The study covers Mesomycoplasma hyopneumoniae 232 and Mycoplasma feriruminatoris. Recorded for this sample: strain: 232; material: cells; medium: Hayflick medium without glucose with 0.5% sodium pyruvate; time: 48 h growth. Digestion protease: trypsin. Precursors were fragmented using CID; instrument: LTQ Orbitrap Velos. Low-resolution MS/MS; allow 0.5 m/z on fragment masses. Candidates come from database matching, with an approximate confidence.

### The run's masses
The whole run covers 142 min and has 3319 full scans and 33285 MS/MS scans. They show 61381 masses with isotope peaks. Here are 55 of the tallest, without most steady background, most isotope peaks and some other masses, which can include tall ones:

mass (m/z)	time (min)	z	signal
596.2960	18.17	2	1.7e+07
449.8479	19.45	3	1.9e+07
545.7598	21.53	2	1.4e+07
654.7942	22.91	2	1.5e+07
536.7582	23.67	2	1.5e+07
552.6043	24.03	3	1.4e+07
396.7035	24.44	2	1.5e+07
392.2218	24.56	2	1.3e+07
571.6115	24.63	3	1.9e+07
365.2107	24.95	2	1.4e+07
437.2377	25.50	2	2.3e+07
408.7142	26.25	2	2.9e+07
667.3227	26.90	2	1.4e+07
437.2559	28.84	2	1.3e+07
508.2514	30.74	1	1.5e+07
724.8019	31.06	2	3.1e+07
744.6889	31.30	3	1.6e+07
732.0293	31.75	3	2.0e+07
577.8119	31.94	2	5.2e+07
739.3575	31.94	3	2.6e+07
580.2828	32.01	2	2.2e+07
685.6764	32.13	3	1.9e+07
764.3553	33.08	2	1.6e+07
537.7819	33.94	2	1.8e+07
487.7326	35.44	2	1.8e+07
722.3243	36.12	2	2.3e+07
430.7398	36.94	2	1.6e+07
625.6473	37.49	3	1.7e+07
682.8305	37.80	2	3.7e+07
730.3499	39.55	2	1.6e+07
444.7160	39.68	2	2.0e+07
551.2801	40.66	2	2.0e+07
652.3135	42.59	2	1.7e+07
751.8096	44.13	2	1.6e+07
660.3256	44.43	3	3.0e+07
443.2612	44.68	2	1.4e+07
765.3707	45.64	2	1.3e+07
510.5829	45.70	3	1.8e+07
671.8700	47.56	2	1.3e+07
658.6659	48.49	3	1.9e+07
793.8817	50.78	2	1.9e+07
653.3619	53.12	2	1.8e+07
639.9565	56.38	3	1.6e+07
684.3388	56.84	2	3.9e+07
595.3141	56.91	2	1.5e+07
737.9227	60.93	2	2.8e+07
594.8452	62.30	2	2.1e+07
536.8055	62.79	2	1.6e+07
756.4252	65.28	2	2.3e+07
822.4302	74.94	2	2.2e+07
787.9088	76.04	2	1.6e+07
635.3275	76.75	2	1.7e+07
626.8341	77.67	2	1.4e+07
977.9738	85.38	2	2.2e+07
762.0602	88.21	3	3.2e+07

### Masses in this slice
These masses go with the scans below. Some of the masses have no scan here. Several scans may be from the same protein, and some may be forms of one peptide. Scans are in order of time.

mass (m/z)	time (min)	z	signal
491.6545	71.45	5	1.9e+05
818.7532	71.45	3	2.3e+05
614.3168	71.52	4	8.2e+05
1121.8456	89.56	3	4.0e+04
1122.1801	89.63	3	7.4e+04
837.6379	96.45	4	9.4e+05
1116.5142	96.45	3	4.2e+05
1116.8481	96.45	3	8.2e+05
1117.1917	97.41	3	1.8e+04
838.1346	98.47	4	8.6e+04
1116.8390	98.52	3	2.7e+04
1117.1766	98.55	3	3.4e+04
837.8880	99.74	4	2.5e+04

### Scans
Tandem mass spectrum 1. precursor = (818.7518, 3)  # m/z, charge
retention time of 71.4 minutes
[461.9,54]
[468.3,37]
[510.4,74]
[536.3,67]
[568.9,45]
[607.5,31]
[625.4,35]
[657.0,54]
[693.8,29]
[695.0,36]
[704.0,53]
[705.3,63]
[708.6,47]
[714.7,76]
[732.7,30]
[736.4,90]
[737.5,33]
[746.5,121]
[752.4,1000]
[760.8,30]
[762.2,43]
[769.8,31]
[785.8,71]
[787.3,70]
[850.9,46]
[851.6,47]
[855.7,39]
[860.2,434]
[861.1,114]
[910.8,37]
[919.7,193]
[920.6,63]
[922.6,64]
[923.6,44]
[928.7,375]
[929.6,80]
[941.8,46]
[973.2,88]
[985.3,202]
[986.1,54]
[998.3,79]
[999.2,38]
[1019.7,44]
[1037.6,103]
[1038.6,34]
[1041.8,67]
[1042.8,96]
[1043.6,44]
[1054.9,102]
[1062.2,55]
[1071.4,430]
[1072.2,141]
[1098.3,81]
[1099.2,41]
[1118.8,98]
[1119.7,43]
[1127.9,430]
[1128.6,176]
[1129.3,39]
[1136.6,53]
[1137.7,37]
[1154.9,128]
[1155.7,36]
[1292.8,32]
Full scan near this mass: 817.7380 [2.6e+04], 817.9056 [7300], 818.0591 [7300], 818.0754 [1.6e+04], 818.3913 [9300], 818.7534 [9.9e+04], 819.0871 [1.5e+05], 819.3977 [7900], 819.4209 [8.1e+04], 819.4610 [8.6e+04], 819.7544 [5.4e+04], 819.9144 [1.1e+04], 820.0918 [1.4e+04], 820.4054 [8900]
Plausible peptides:
- TVLGDIHPSELGVVDC(cam)HDHLIK | confident
Protein: Phosphotriesterase-related protein (mhp389, Q600R5, Mesomycoplasma hyopneumoniae)
Assignments: 510.4 y4; 625.4 y5; 922.6 y7; 1037.6 y8; 1136.6 y9; 1292.8 y11; 860.2 y15²⁺; 928.7 y16²⁺; 985.3 y17²⁺; 1042.8 y18²⁺; 1071.4 y19²⁺; 1127.9 y20²⁺; 752.4 y20³⁺; 736.4 b7; 973.2 b18²⁺; 1098.3 b20²⁺; 1154.9 b21²⁺; 607.5 y5-H2O; 919.7 y16-H2O²⁺; 1118.8 y20-H2O²⁺; 468.3 b5-H2O; 737.5 b7+i; 923.6 y7+i; 1038.6 y8+i; 1137.7 y9+i

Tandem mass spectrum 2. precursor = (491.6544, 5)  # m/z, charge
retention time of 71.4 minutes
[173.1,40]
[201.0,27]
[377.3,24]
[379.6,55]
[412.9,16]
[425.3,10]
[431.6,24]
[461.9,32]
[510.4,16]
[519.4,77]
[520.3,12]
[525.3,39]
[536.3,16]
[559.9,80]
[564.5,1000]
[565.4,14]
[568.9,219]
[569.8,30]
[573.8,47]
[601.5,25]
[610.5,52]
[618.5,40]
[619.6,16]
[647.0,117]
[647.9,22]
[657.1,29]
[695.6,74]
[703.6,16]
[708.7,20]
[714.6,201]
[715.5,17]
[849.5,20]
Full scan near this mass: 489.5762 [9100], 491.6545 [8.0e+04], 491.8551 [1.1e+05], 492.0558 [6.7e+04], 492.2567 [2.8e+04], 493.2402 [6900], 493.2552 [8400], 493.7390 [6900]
Plausible peptides:
- TVLGDIHPSELGVVDC(cam)HDHLIK | confident
Protein: Phosphotriesterase-related protein (mhp389, Q600R5, Mesomycoplasma hyopneumoniae)
Assignments: 461.9 y7²⁺; 519.4 y8²⁺; 568.9 y9²⁺; 618.5 y10²⁺; 647.0 y11²⁺; 431.6 y11³⁺; 657.1 y17³⁺; 714.6 y19³⁺; 201.0 b2; 525.3 b10²⁺; 610.5 b12²⁺; 559.9 y9-H2O²⁺; 601.5 b12-H2O²⁺; 173.1 a2

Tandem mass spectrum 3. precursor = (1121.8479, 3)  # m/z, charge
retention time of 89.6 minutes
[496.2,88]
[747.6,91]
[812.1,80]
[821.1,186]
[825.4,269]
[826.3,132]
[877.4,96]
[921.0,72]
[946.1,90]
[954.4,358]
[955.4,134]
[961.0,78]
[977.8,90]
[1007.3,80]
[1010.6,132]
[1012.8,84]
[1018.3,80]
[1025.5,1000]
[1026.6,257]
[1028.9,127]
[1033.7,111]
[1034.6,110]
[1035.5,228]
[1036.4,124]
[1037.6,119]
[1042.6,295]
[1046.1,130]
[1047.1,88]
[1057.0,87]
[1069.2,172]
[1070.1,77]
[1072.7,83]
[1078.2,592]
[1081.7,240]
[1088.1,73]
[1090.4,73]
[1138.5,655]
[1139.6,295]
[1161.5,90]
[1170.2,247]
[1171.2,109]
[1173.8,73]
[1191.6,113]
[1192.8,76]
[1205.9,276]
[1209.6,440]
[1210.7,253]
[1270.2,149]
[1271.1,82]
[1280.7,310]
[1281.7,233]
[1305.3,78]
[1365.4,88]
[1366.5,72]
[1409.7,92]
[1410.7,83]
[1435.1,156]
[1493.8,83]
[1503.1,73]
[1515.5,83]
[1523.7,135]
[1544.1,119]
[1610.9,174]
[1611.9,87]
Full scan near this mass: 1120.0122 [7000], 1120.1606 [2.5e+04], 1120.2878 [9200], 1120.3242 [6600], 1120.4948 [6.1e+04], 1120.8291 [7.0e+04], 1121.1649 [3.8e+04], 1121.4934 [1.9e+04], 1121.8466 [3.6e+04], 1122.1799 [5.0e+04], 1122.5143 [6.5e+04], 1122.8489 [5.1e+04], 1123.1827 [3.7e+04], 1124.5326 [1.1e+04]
Plausible peptides:
- NYGPEAHEHPDFVM(ox)LSNEAAIAESLEYASR | confident
Protein: Phosphotriesterase-related protein (mhp389, Q600R5, Mesomycoplasma hyopneumoniae)
Assignments: 496.2 y4; 825.4 y7; 954.4 y8; 1025.5 y9; 1138.5 y10; 1209.6 y11; 1280.7 y12; 1409.7 y13; 1523.7 y14; 1610.9 y15; 1515.5 y27²⁺; 1544.1 y28²⁺; 1035.5 b9; 1493.8 b13; 747.6 b13²⁺; 821.1 b14²⁺; 877.4 b15²⁺; 921.0 b16²⁺; 1042.6 b18²⁺; 1078.2 b19²⁺; 1170.2 b21²⁺; 1205.9 b22²⁺; 1270.2 b23²⁺; 1191.6 y11-H2O; 1069.2 b19-H2O²⁺; 826.3 y7+i; 955.4 y8+i; 1026.6 y9+i; 1036.4 b9+i; 1139.6 y10+i; 1192.8 y11-H2O+i; 1210.7 y11+i; 1281.7 y12+i; 1410.7 y13+i; 1611.9 y15+i

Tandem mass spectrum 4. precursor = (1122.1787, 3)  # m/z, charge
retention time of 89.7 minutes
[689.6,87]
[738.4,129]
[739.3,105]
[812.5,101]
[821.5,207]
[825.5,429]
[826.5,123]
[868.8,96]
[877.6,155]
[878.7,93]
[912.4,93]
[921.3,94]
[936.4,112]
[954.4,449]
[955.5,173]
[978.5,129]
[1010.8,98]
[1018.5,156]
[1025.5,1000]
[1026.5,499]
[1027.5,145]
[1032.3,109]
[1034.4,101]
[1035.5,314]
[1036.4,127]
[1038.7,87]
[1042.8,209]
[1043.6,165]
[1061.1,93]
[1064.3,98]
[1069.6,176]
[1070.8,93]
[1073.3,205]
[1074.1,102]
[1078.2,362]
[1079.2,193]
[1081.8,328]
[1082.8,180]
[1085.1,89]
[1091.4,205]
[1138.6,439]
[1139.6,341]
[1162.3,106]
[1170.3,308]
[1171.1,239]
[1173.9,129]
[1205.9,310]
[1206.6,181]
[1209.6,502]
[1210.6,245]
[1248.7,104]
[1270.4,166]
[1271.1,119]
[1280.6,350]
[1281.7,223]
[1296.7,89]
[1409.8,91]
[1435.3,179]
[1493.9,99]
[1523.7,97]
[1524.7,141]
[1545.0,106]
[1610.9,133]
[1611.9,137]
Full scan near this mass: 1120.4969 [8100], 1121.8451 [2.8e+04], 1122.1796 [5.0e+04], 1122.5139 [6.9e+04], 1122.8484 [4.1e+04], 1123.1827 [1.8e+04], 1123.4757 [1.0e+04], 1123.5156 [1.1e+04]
Plausible peptides:
- N(deam)YGPEAHEHPDFVM(ox)LSNEAAIAESLEYASR | tentative
- NYGPEAHEHPDFVM(ox)LSN(deam)EAAIAESLEYASR | doubtful
- N(deam)YGPEAHEHP(ox)DFVMLSNEAAIAESLEYASR | doubtful
These differ only in where the modification sits.
Protein: Phosphotriesterase-related protein (mhp389, Q600R5, Mesomycoplasma hyopneumoniae), if the peptide is right
Assignments (first sequence): 738.4 y6; 825.5 y7; 954.4 y8; 1025.5 y9; 1138.6 y10; 1209.6 y11; 1280.6 y12; 1409.8 y13; 1523.7 y14; 1610.9 y15; 821.5 b14²⁺; 978.5 b17²⁺; 1170.3 b21²⁺; 1205.9 b22²⁺; 1435.3 b26²⁺; 1035.5 b28³⁺; 912.4 b16-H2O²⁺; 1069.6 b19-H2O²⁺; 936.4 y17²⁺ or y8-H2O; 826.5 y7+i; 955.5 y8+i; 1026.5 y9+i; 1139.6 y10+i; 1210.6 y11+i; 1281.7 y12+i; 1611.9 y15+i

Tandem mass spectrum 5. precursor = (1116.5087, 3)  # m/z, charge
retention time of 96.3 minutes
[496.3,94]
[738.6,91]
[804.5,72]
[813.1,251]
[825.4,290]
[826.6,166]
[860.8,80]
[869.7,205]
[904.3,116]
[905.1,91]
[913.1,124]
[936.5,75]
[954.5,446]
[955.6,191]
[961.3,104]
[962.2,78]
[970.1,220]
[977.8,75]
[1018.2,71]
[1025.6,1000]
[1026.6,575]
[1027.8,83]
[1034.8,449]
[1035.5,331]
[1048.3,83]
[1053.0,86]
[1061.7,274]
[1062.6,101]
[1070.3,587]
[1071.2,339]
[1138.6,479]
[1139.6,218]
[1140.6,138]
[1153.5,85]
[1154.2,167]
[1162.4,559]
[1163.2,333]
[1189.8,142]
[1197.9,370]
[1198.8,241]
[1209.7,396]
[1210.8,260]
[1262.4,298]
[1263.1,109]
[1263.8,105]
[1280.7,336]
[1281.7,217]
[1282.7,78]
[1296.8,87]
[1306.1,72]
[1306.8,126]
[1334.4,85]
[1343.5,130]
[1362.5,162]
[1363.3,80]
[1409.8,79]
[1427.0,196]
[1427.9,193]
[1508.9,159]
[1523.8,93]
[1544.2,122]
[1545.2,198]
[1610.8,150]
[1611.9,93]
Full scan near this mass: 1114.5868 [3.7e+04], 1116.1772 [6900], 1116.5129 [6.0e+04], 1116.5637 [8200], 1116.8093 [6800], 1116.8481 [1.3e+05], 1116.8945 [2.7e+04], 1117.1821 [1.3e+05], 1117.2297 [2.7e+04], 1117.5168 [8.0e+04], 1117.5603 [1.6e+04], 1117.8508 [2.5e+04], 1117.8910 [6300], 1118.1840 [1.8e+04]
Compared with scan 3, the neutral mass is about 16.02 Da lighter. Shared peaks include scan 3's y8, y9, y10, y11, y12, y13, y14 and y15. Moved by the same mass, divided by the ion's charge: that scan's b14²⁺ to 813.1, b15²⁺ to 869.7, b16²⁺ to 913.1, b18²⁺ to 1034.8, b19²⁺ to 1070.3.
Plausible peptides:
- NYGPEAHEHPDFVMLSNEAAIAESLEYASR | fairly confident
Protein: Phosphotriesterase-related protein (mhp389, Q600R5, Mesomycoplasma hyopneumoniae)
Assignments: 496.3 y4; 825.4 y7; 954.5 y8; 1025.6 y9; 1138.6 y10; 1209.7 y11; 1280.7 y12; 1409.8 y13; 1523.8 y14; 1610.8 y15; 977.8 y18²⁺; 1035.5 b9; 813.1 b14²⁺; 869.7 b15²⁺; 913.1 b16²⁺; 970.1 b17²⁺; 1034.8 b18²⁺; 1070.3 b19²⁺; 1162.4 b21²⁺; 1197.9 b22²⁺; 1262.4 b23²⁺; 1306.1 b24²⁺; 1362.5 b25²⁺; 1427.0 b26²⁺; 1544.2 b28²⁺; 936.5 y8-H2O; 1263.8 y12-NH3; 1296.8 b24-H2O²⁺; 738.6 y6 or b13-H2O²⁺; 955.6 y8+i; 1026.6 y9+i; 1139.6 y10+i; 1210.8 y11+i; 1281.7 y12+i; 1611.9 y15+i

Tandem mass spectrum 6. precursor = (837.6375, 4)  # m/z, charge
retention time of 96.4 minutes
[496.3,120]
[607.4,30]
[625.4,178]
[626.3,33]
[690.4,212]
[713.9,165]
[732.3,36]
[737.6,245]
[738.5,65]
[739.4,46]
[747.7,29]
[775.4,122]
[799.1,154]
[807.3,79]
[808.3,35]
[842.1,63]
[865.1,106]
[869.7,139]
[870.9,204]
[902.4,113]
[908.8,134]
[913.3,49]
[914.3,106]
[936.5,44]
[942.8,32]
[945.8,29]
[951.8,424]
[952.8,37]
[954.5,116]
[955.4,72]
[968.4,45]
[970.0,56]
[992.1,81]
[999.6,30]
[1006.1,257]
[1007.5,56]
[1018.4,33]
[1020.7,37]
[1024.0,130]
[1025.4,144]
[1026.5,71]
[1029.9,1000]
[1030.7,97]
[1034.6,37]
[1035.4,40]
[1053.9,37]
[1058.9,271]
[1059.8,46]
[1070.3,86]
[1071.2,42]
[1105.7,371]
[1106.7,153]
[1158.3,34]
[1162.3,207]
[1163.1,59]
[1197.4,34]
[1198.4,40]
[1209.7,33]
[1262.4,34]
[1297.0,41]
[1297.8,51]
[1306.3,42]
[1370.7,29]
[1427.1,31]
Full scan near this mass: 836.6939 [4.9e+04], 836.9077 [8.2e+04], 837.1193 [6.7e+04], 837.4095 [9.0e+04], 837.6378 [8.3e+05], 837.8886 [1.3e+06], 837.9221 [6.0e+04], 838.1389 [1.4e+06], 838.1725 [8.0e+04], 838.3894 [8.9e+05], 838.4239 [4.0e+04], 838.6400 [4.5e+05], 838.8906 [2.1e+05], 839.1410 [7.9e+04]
The same neutral mass as scan 5, at another charge and at about the same time. Recurring here: that scan's b17²⁺, b18²⁺, b19²⁺, b21²⁺, y4, y8, y9 and y11.
Plausible peptides:
- NYGPEAHEHPDFVMLSNEAAIAESLEYASR | confident
Protein: Phosphotriesterase-related protein (mhp389, Q600R5, Mesomycoplasma hyopneumoniae)
Assignments: 496.3 y4; 625.4 y5; 954.5 y8; 1025.4 y9; 1209.7 y11; 1035.4 b9; 869.7 b15²⁺; 970.0 b17²⁺; 1034.6 b18²⁺; 690.4 b18³⁺; 1070.3 b19²⁺; 713.9 b19³⁺; 1105.7 b20²⁺; 737.6 b20³⁺; 1162.3 b21²⁺; 775.4 b21³⁺; 799.1 b22³⁺; 870.9 b24³⁺; 908.8 b25³⁺; 951.8 b26³⁺; 1006.1 b27³⁺; 1029.9 b28³⁺; 1058.9 b29³⁺; 607.4 y5-H2O; 936.5 y8-H2O; 626.3 y5+i; 955.4 y8+i; 1026.5 y9+i

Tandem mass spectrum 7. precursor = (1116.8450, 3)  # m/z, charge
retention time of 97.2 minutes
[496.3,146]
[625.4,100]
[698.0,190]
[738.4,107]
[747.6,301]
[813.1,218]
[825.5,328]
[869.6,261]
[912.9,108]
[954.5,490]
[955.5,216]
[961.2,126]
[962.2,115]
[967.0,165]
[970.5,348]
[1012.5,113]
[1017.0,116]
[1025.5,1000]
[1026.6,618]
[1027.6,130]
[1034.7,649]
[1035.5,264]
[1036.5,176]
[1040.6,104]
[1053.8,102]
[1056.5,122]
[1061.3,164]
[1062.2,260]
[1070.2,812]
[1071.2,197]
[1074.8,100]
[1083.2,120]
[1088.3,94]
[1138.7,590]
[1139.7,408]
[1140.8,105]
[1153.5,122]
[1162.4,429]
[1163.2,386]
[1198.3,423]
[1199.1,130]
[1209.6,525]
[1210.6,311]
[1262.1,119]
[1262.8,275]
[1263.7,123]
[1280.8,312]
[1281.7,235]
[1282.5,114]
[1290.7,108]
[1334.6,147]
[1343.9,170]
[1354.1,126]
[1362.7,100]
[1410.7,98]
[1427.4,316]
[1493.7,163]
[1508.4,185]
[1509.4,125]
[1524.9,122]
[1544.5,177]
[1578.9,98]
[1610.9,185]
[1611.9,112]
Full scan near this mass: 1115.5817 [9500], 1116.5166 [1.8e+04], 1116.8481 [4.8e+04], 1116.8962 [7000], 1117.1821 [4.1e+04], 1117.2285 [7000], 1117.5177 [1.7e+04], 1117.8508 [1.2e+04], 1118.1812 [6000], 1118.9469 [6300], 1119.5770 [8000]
Against scan 6, this peptide measures about 0.99 Da heavier. Shared peaks include scan 6's b18²⁺, b19²⁺, b21²⁺, y4, y5, y8, y9 and y11.
Plausible peptides:
- NYGPEAHEHPDFVMLSN(deam)EAAIAESLEYASR | fairly confident
Protein: Phosphotriesterase-related protein (mhp389, Q600R5, Mesomycoplasma hyopneumoniae)
Assignments: 496.3 y4; 625.4 y5; 738.4 y6; 825.5 y7; 954.5 y8; 1025.5 y9; 1138.7 y10; 1209.6 y11; 1280.8 y12; 1524.9 y14; 1290.7 y23²⁺; 698.0 b12²⁺; 1493.7 b13; 747.6 b13²⁺; 813.1 b14²⁺; 869.6 b15²⁺; 912.9 b16²⁺; 970.5 b17²⁺; 1034.7 b18²⁺; 1070.2 b19²⁺; 1162.4 b21²⁺; 1198.3 b22²⁺; 1262.8 b23²⁺; 1362.7 b25²⁺; 1427.4 b26²⁺; 1544.5 b28²⁺; 1578.9 b29-H2O²⁺; 955.5 y8+i; 1026.6 y9+i; 1139.7 y10+i; 1210.6 y11+i; 1281.7 y12+i

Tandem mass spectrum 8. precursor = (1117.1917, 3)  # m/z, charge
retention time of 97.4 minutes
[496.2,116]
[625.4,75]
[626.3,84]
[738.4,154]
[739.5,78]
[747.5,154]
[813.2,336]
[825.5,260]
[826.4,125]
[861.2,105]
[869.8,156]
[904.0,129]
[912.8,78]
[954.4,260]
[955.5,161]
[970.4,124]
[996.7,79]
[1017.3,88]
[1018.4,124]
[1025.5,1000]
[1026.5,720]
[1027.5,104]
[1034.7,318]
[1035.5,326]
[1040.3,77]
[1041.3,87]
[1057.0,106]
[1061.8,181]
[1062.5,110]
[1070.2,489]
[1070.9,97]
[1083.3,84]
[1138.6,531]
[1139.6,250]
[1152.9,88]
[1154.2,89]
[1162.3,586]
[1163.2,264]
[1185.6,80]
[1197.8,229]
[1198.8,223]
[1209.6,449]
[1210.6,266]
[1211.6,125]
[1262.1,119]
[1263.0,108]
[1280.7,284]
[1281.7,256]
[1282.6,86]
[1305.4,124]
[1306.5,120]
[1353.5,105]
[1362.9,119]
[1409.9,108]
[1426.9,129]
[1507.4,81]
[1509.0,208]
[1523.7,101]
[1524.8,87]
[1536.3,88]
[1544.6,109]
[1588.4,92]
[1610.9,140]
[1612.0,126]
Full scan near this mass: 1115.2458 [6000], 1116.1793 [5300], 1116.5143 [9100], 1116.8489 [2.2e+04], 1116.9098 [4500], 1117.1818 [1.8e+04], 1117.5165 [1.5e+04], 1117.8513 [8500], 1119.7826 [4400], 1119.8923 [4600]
Plausible peptides:
- NYGPEAHEHPDFVMLSNEAAIAESLEYASR via the M+2 peak | leaning
- NYGPEAHEHPDFVMLSN(deam)EAAIAESLEYASR via the M+1 peak | doubtful
A deamidated peptide is hard to tell from a heavier isotope of the unmodified one.
Protein: Phosphotriesterase-related protein (mhp389, Q600R5, Mesomycoplasma hyopneumoniae)
Assignments (first sequence): 496.2 y4; 625.4 y5; 738.4 y6; 825.5 y7; 954.4 y8; 1025.5 y9; 1138.6 y10; 1209.6 y11; 1280.7 y12; 1523.7 y14; 1610.9 y15; 1507.4 y27²⁺; 1035.5 b9; 747.5 b13²⁺; 813.2 b14²⁺; 912.8 b16²⁺; 1034.7 b18²⁺; 1070.2 b19²⁺; 1162.3 b21²⁺; 1197.8 b22²⁺; 1262.1 b23²⁺; 1426.9 b26²⁺; 1018.4 b9-NH3; 904.0 b16-H2O²⁺; 739.5 y6+i; 826.4 y7+i; 955.5 y8+i; 1026.5 y9+i; 1139.6 y10+i; 1210.6 y11+i; 1281.7 y12+i; 1524.8 y14+i; 1612.0 y15+i

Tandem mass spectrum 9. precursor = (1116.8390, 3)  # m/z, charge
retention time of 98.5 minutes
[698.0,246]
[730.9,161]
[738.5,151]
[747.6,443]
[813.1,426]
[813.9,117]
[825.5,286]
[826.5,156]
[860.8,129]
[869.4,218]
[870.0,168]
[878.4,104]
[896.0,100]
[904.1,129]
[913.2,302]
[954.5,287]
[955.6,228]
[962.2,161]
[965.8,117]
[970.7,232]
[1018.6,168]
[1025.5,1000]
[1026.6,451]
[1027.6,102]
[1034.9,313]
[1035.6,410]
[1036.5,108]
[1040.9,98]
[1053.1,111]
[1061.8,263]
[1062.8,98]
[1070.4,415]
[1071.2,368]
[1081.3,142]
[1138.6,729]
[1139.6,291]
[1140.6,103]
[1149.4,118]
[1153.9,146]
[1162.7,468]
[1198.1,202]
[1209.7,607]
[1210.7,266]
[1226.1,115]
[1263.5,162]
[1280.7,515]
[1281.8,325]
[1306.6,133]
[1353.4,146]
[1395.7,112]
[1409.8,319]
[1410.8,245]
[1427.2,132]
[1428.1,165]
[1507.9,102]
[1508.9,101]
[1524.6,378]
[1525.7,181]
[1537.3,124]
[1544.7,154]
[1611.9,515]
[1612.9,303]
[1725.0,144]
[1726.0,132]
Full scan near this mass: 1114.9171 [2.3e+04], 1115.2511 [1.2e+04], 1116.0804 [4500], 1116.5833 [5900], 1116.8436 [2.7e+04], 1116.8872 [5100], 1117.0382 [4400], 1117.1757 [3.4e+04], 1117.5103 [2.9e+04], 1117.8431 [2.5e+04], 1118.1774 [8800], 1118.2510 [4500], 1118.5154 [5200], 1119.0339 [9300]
The same precursor as scan 7. Recurring here: that scan's y6, y7, y8, y9, y10, y11, y12 and y14.
Plausible peptides:
- NYGPEAHEHPDFVMLSN(deam)EAAIAESLEYASR | fairly confident
Protein: Phosphotriesterase-related protein (mhp389, Q600R5, Mesomycoplasma hyopneumoniae)
Assignments: 738.5 y6; 825.5 y7; 954.5 y8; 1025.5 y9; 1138.6 y10; 1209.7 y11; 1280.7 y12; 1409.8 y13; 1524.6 y14; 1611.9 y15; 1725.0 y16; 1226.1 y22²⁺; 1507.9 y27²⁺; 1035.6 b9; 698.0 b12²⁺; 747.6 b13²⁺; 813.1 b14²⁺; 869.4 b15²⁺; 913.2 b16²⁺; 970.7 b17²⁺; 1034.9 b18²⁺; 1070.4 b19²⁺; 1162.7 b21²⁺; 1198.1 b22²⁺; 1427.2 b26²⁺; 904.1 b16-H2O²⁺; 826.5 y7+i; 1026.6 y9+i; 1036.5 b9+i; 1139.6 y10+i; 1210.7 y11+i; 1281.8 y12+i; 1410.8 y13+i; 1525.7 y14+i; 1612.9 y15+i; 1726.0 y16+i

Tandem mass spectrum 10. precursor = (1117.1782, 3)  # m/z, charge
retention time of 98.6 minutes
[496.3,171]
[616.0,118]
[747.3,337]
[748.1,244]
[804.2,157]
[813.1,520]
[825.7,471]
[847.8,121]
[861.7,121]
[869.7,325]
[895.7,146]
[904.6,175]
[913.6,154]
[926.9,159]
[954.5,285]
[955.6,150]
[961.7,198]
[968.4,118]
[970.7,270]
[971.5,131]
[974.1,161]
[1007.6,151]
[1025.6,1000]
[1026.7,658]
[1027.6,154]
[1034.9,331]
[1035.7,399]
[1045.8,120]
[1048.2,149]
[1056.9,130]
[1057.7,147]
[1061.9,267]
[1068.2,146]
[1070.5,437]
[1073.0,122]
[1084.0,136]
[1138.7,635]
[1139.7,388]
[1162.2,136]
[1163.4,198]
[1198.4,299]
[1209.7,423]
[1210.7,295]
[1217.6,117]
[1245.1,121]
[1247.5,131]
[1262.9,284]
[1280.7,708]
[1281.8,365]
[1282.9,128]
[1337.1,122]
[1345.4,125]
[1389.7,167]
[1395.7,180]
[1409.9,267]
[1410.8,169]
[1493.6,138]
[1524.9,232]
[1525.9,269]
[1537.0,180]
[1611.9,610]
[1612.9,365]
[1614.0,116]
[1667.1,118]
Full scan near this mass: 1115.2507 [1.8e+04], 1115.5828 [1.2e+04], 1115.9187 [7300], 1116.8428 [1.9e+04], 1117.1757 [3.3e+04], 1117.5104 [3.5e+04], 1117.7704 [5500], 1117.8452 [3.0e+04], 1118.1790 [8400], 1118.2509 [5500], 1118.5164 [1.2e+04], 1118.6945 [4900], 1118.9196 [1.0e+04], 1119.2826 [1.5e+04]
Plausible peptides:
- NYGPEAHEHPDFVMLSN(deam)EAAIAESLEYASR via the M+1 peak | fairly confident
Protein: Phosphotriesterase-related protein (mhp389, Q600R5, Mesomycoplasma hyopneumoniae)
Assignments: 496.3 y4; 825.7 y7; 954.5 y8; 1025.6 y9; 1138.7 y10; 1209.7 y11; 1280.7 y12; 1409.9 y13; 1524.9 y14; 1611.9 y15; 1247.5 b11; 747.3 b13²⁺; 813.1 b14²⁺; 869.7 b15²⁺; 970.7 b17²⁺; 1034.9 b18²⁺; 1070.5 b19²⁺; 1198.4 b22²⁺; 1262.9 b23²⁺; 1007.6 y9-H2O; 961.7 b17-H2O²⁺; 955.6 y8+i; 1026.7 y9+i; 1139.7 y10+i; 1210.7 y11+i; 1281.8 y12+i; 1410.8 y13+i; 1525.9 y14+i; 1612.9 y15+i

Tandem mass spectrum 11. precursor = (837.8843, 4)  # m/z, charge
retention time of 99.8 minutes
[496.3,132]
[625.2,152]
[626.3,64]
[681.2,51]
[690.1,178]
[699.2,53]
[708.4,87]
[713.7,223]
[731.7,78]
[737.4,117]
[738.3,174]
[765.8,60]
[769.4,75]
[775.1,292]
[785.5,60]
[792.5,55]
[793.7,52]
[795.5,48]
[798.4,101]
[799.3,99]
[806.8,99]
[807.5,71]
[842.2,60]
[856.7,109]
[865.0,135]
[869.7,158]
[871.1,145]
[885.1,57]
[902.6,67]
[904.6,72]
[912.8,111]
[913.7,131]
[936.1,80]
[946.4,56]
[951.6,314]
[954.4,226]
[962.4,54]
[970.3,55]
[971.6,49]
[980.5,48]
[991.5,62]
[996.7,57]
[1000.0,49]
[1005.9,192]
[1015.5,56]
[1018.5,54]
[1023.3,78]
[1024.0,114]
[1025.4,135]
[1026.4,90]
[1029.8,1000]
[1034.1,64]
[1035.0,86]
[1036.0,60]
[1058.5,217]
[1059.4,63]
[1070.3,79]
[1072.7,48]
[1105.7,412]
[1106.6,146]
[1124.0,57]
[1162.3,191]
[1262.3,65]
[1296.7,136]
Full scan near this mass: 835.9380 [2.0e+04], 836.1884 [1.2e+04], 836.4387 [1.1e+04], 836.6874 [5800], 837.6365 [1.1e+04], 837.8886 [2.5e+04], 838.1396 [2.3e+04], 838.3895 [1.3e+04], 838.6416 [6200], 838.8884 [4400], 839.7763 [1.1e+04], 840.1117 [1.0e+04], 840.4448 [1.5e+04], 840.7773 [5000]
Plausible peptides:
- N(deam)YGPEAHEHPDFVMLSNEAAIAESLEYASR | tentative
- NYGPEAHEHPDFVMLSN(deam)EAAIAESLEYASR | doubtful
- NYGPEAHEHPDFVMLSNEAAIAESLEYASR via the M+1 peak | doubtful
Protein: Phosphotriesterase-related protein (mhp389, Q600R5, Mesomycoplasma hyopneumoniae)
Assignments (first sequence): 496.3 y4; 625.2 y5; 738.3 y6; 954.4 y8; 1025.4 y9; 869.7 b15²⁺; 913.7 b16²⁺; 970.3 b17²⁺; 1035.0 b18²⁺; 1070.3 b19²⁺; 1105.7 b20²⁺; 951.6 b26³⁺; 1029.8 b28³⁺; 626.3 y5+i; 1026.4 y9+i

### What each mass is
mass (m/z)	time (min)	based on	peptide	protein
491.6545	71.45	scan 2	TVLGDIHPSELGVVDC(cam)HDHLIK	mhp389
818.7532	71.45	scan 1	TVLGDIHPSELGVVDC(cam)HDHLIK	mhp389
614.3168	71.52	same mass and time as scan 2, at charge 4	TVLGDIHPSELGVVDC(cam)HDHLIK	mhp389
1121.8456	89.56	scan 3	NYGPEAHEHPDFVM(ox)LSNEAAIAESLEYASR	mhp389
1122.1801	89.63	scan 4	N(deam)YGPEAHEHPDFVM(ox)LSNEAAIAESLEYASR (only a guess)	mhp389, if the peptide is right
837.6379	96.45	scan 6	NYGPEAHEHPDFVMLSNEAAIAESLEYASR	mhp389
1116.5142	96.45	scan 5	NYGPEAHEHPDFVMLSNEAAIAESLEYASR	mhp389
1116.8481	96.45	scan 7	NYGPEAHEHPDFVMLSN(deam)EAAIAESLEYASR	mhp389
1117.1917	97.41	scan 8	NYGPEAHEHPDFVMLSNEAAIAESLEYASR via the M+2 peak (uncertain)	mhp389
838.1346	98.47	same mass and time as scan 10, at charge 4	NYGPEAHEHPDFVMLSN(deam)EAAIAESLEYASR via the M+1 peak	mhp389
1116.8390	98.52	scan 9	NYGPEAHEHPDFVMLSN(deam)EAAIAESLEYASR	mhp389
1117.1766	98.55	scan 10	NYGPEAHEHPDFVMLSN(deam)EAAIAESLEYASR via the M+1 peak	mhp389
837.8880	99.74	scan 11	N(deam)YGPEAHEHPDFVMLSNEAAIAESLEYASR (modification uncertain)	mhp389

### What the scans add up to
- Scans 1, 2, 3, 5, 6, 7, 8, 9, 10 and 11: 2 peptides of Phosphotriesterase-related protein (mhp389, Q600R5, Mesomycoplasma hyopneumoniae). These scans cover residues 7-58 of its 350 residues. Scan 4 may belong here too.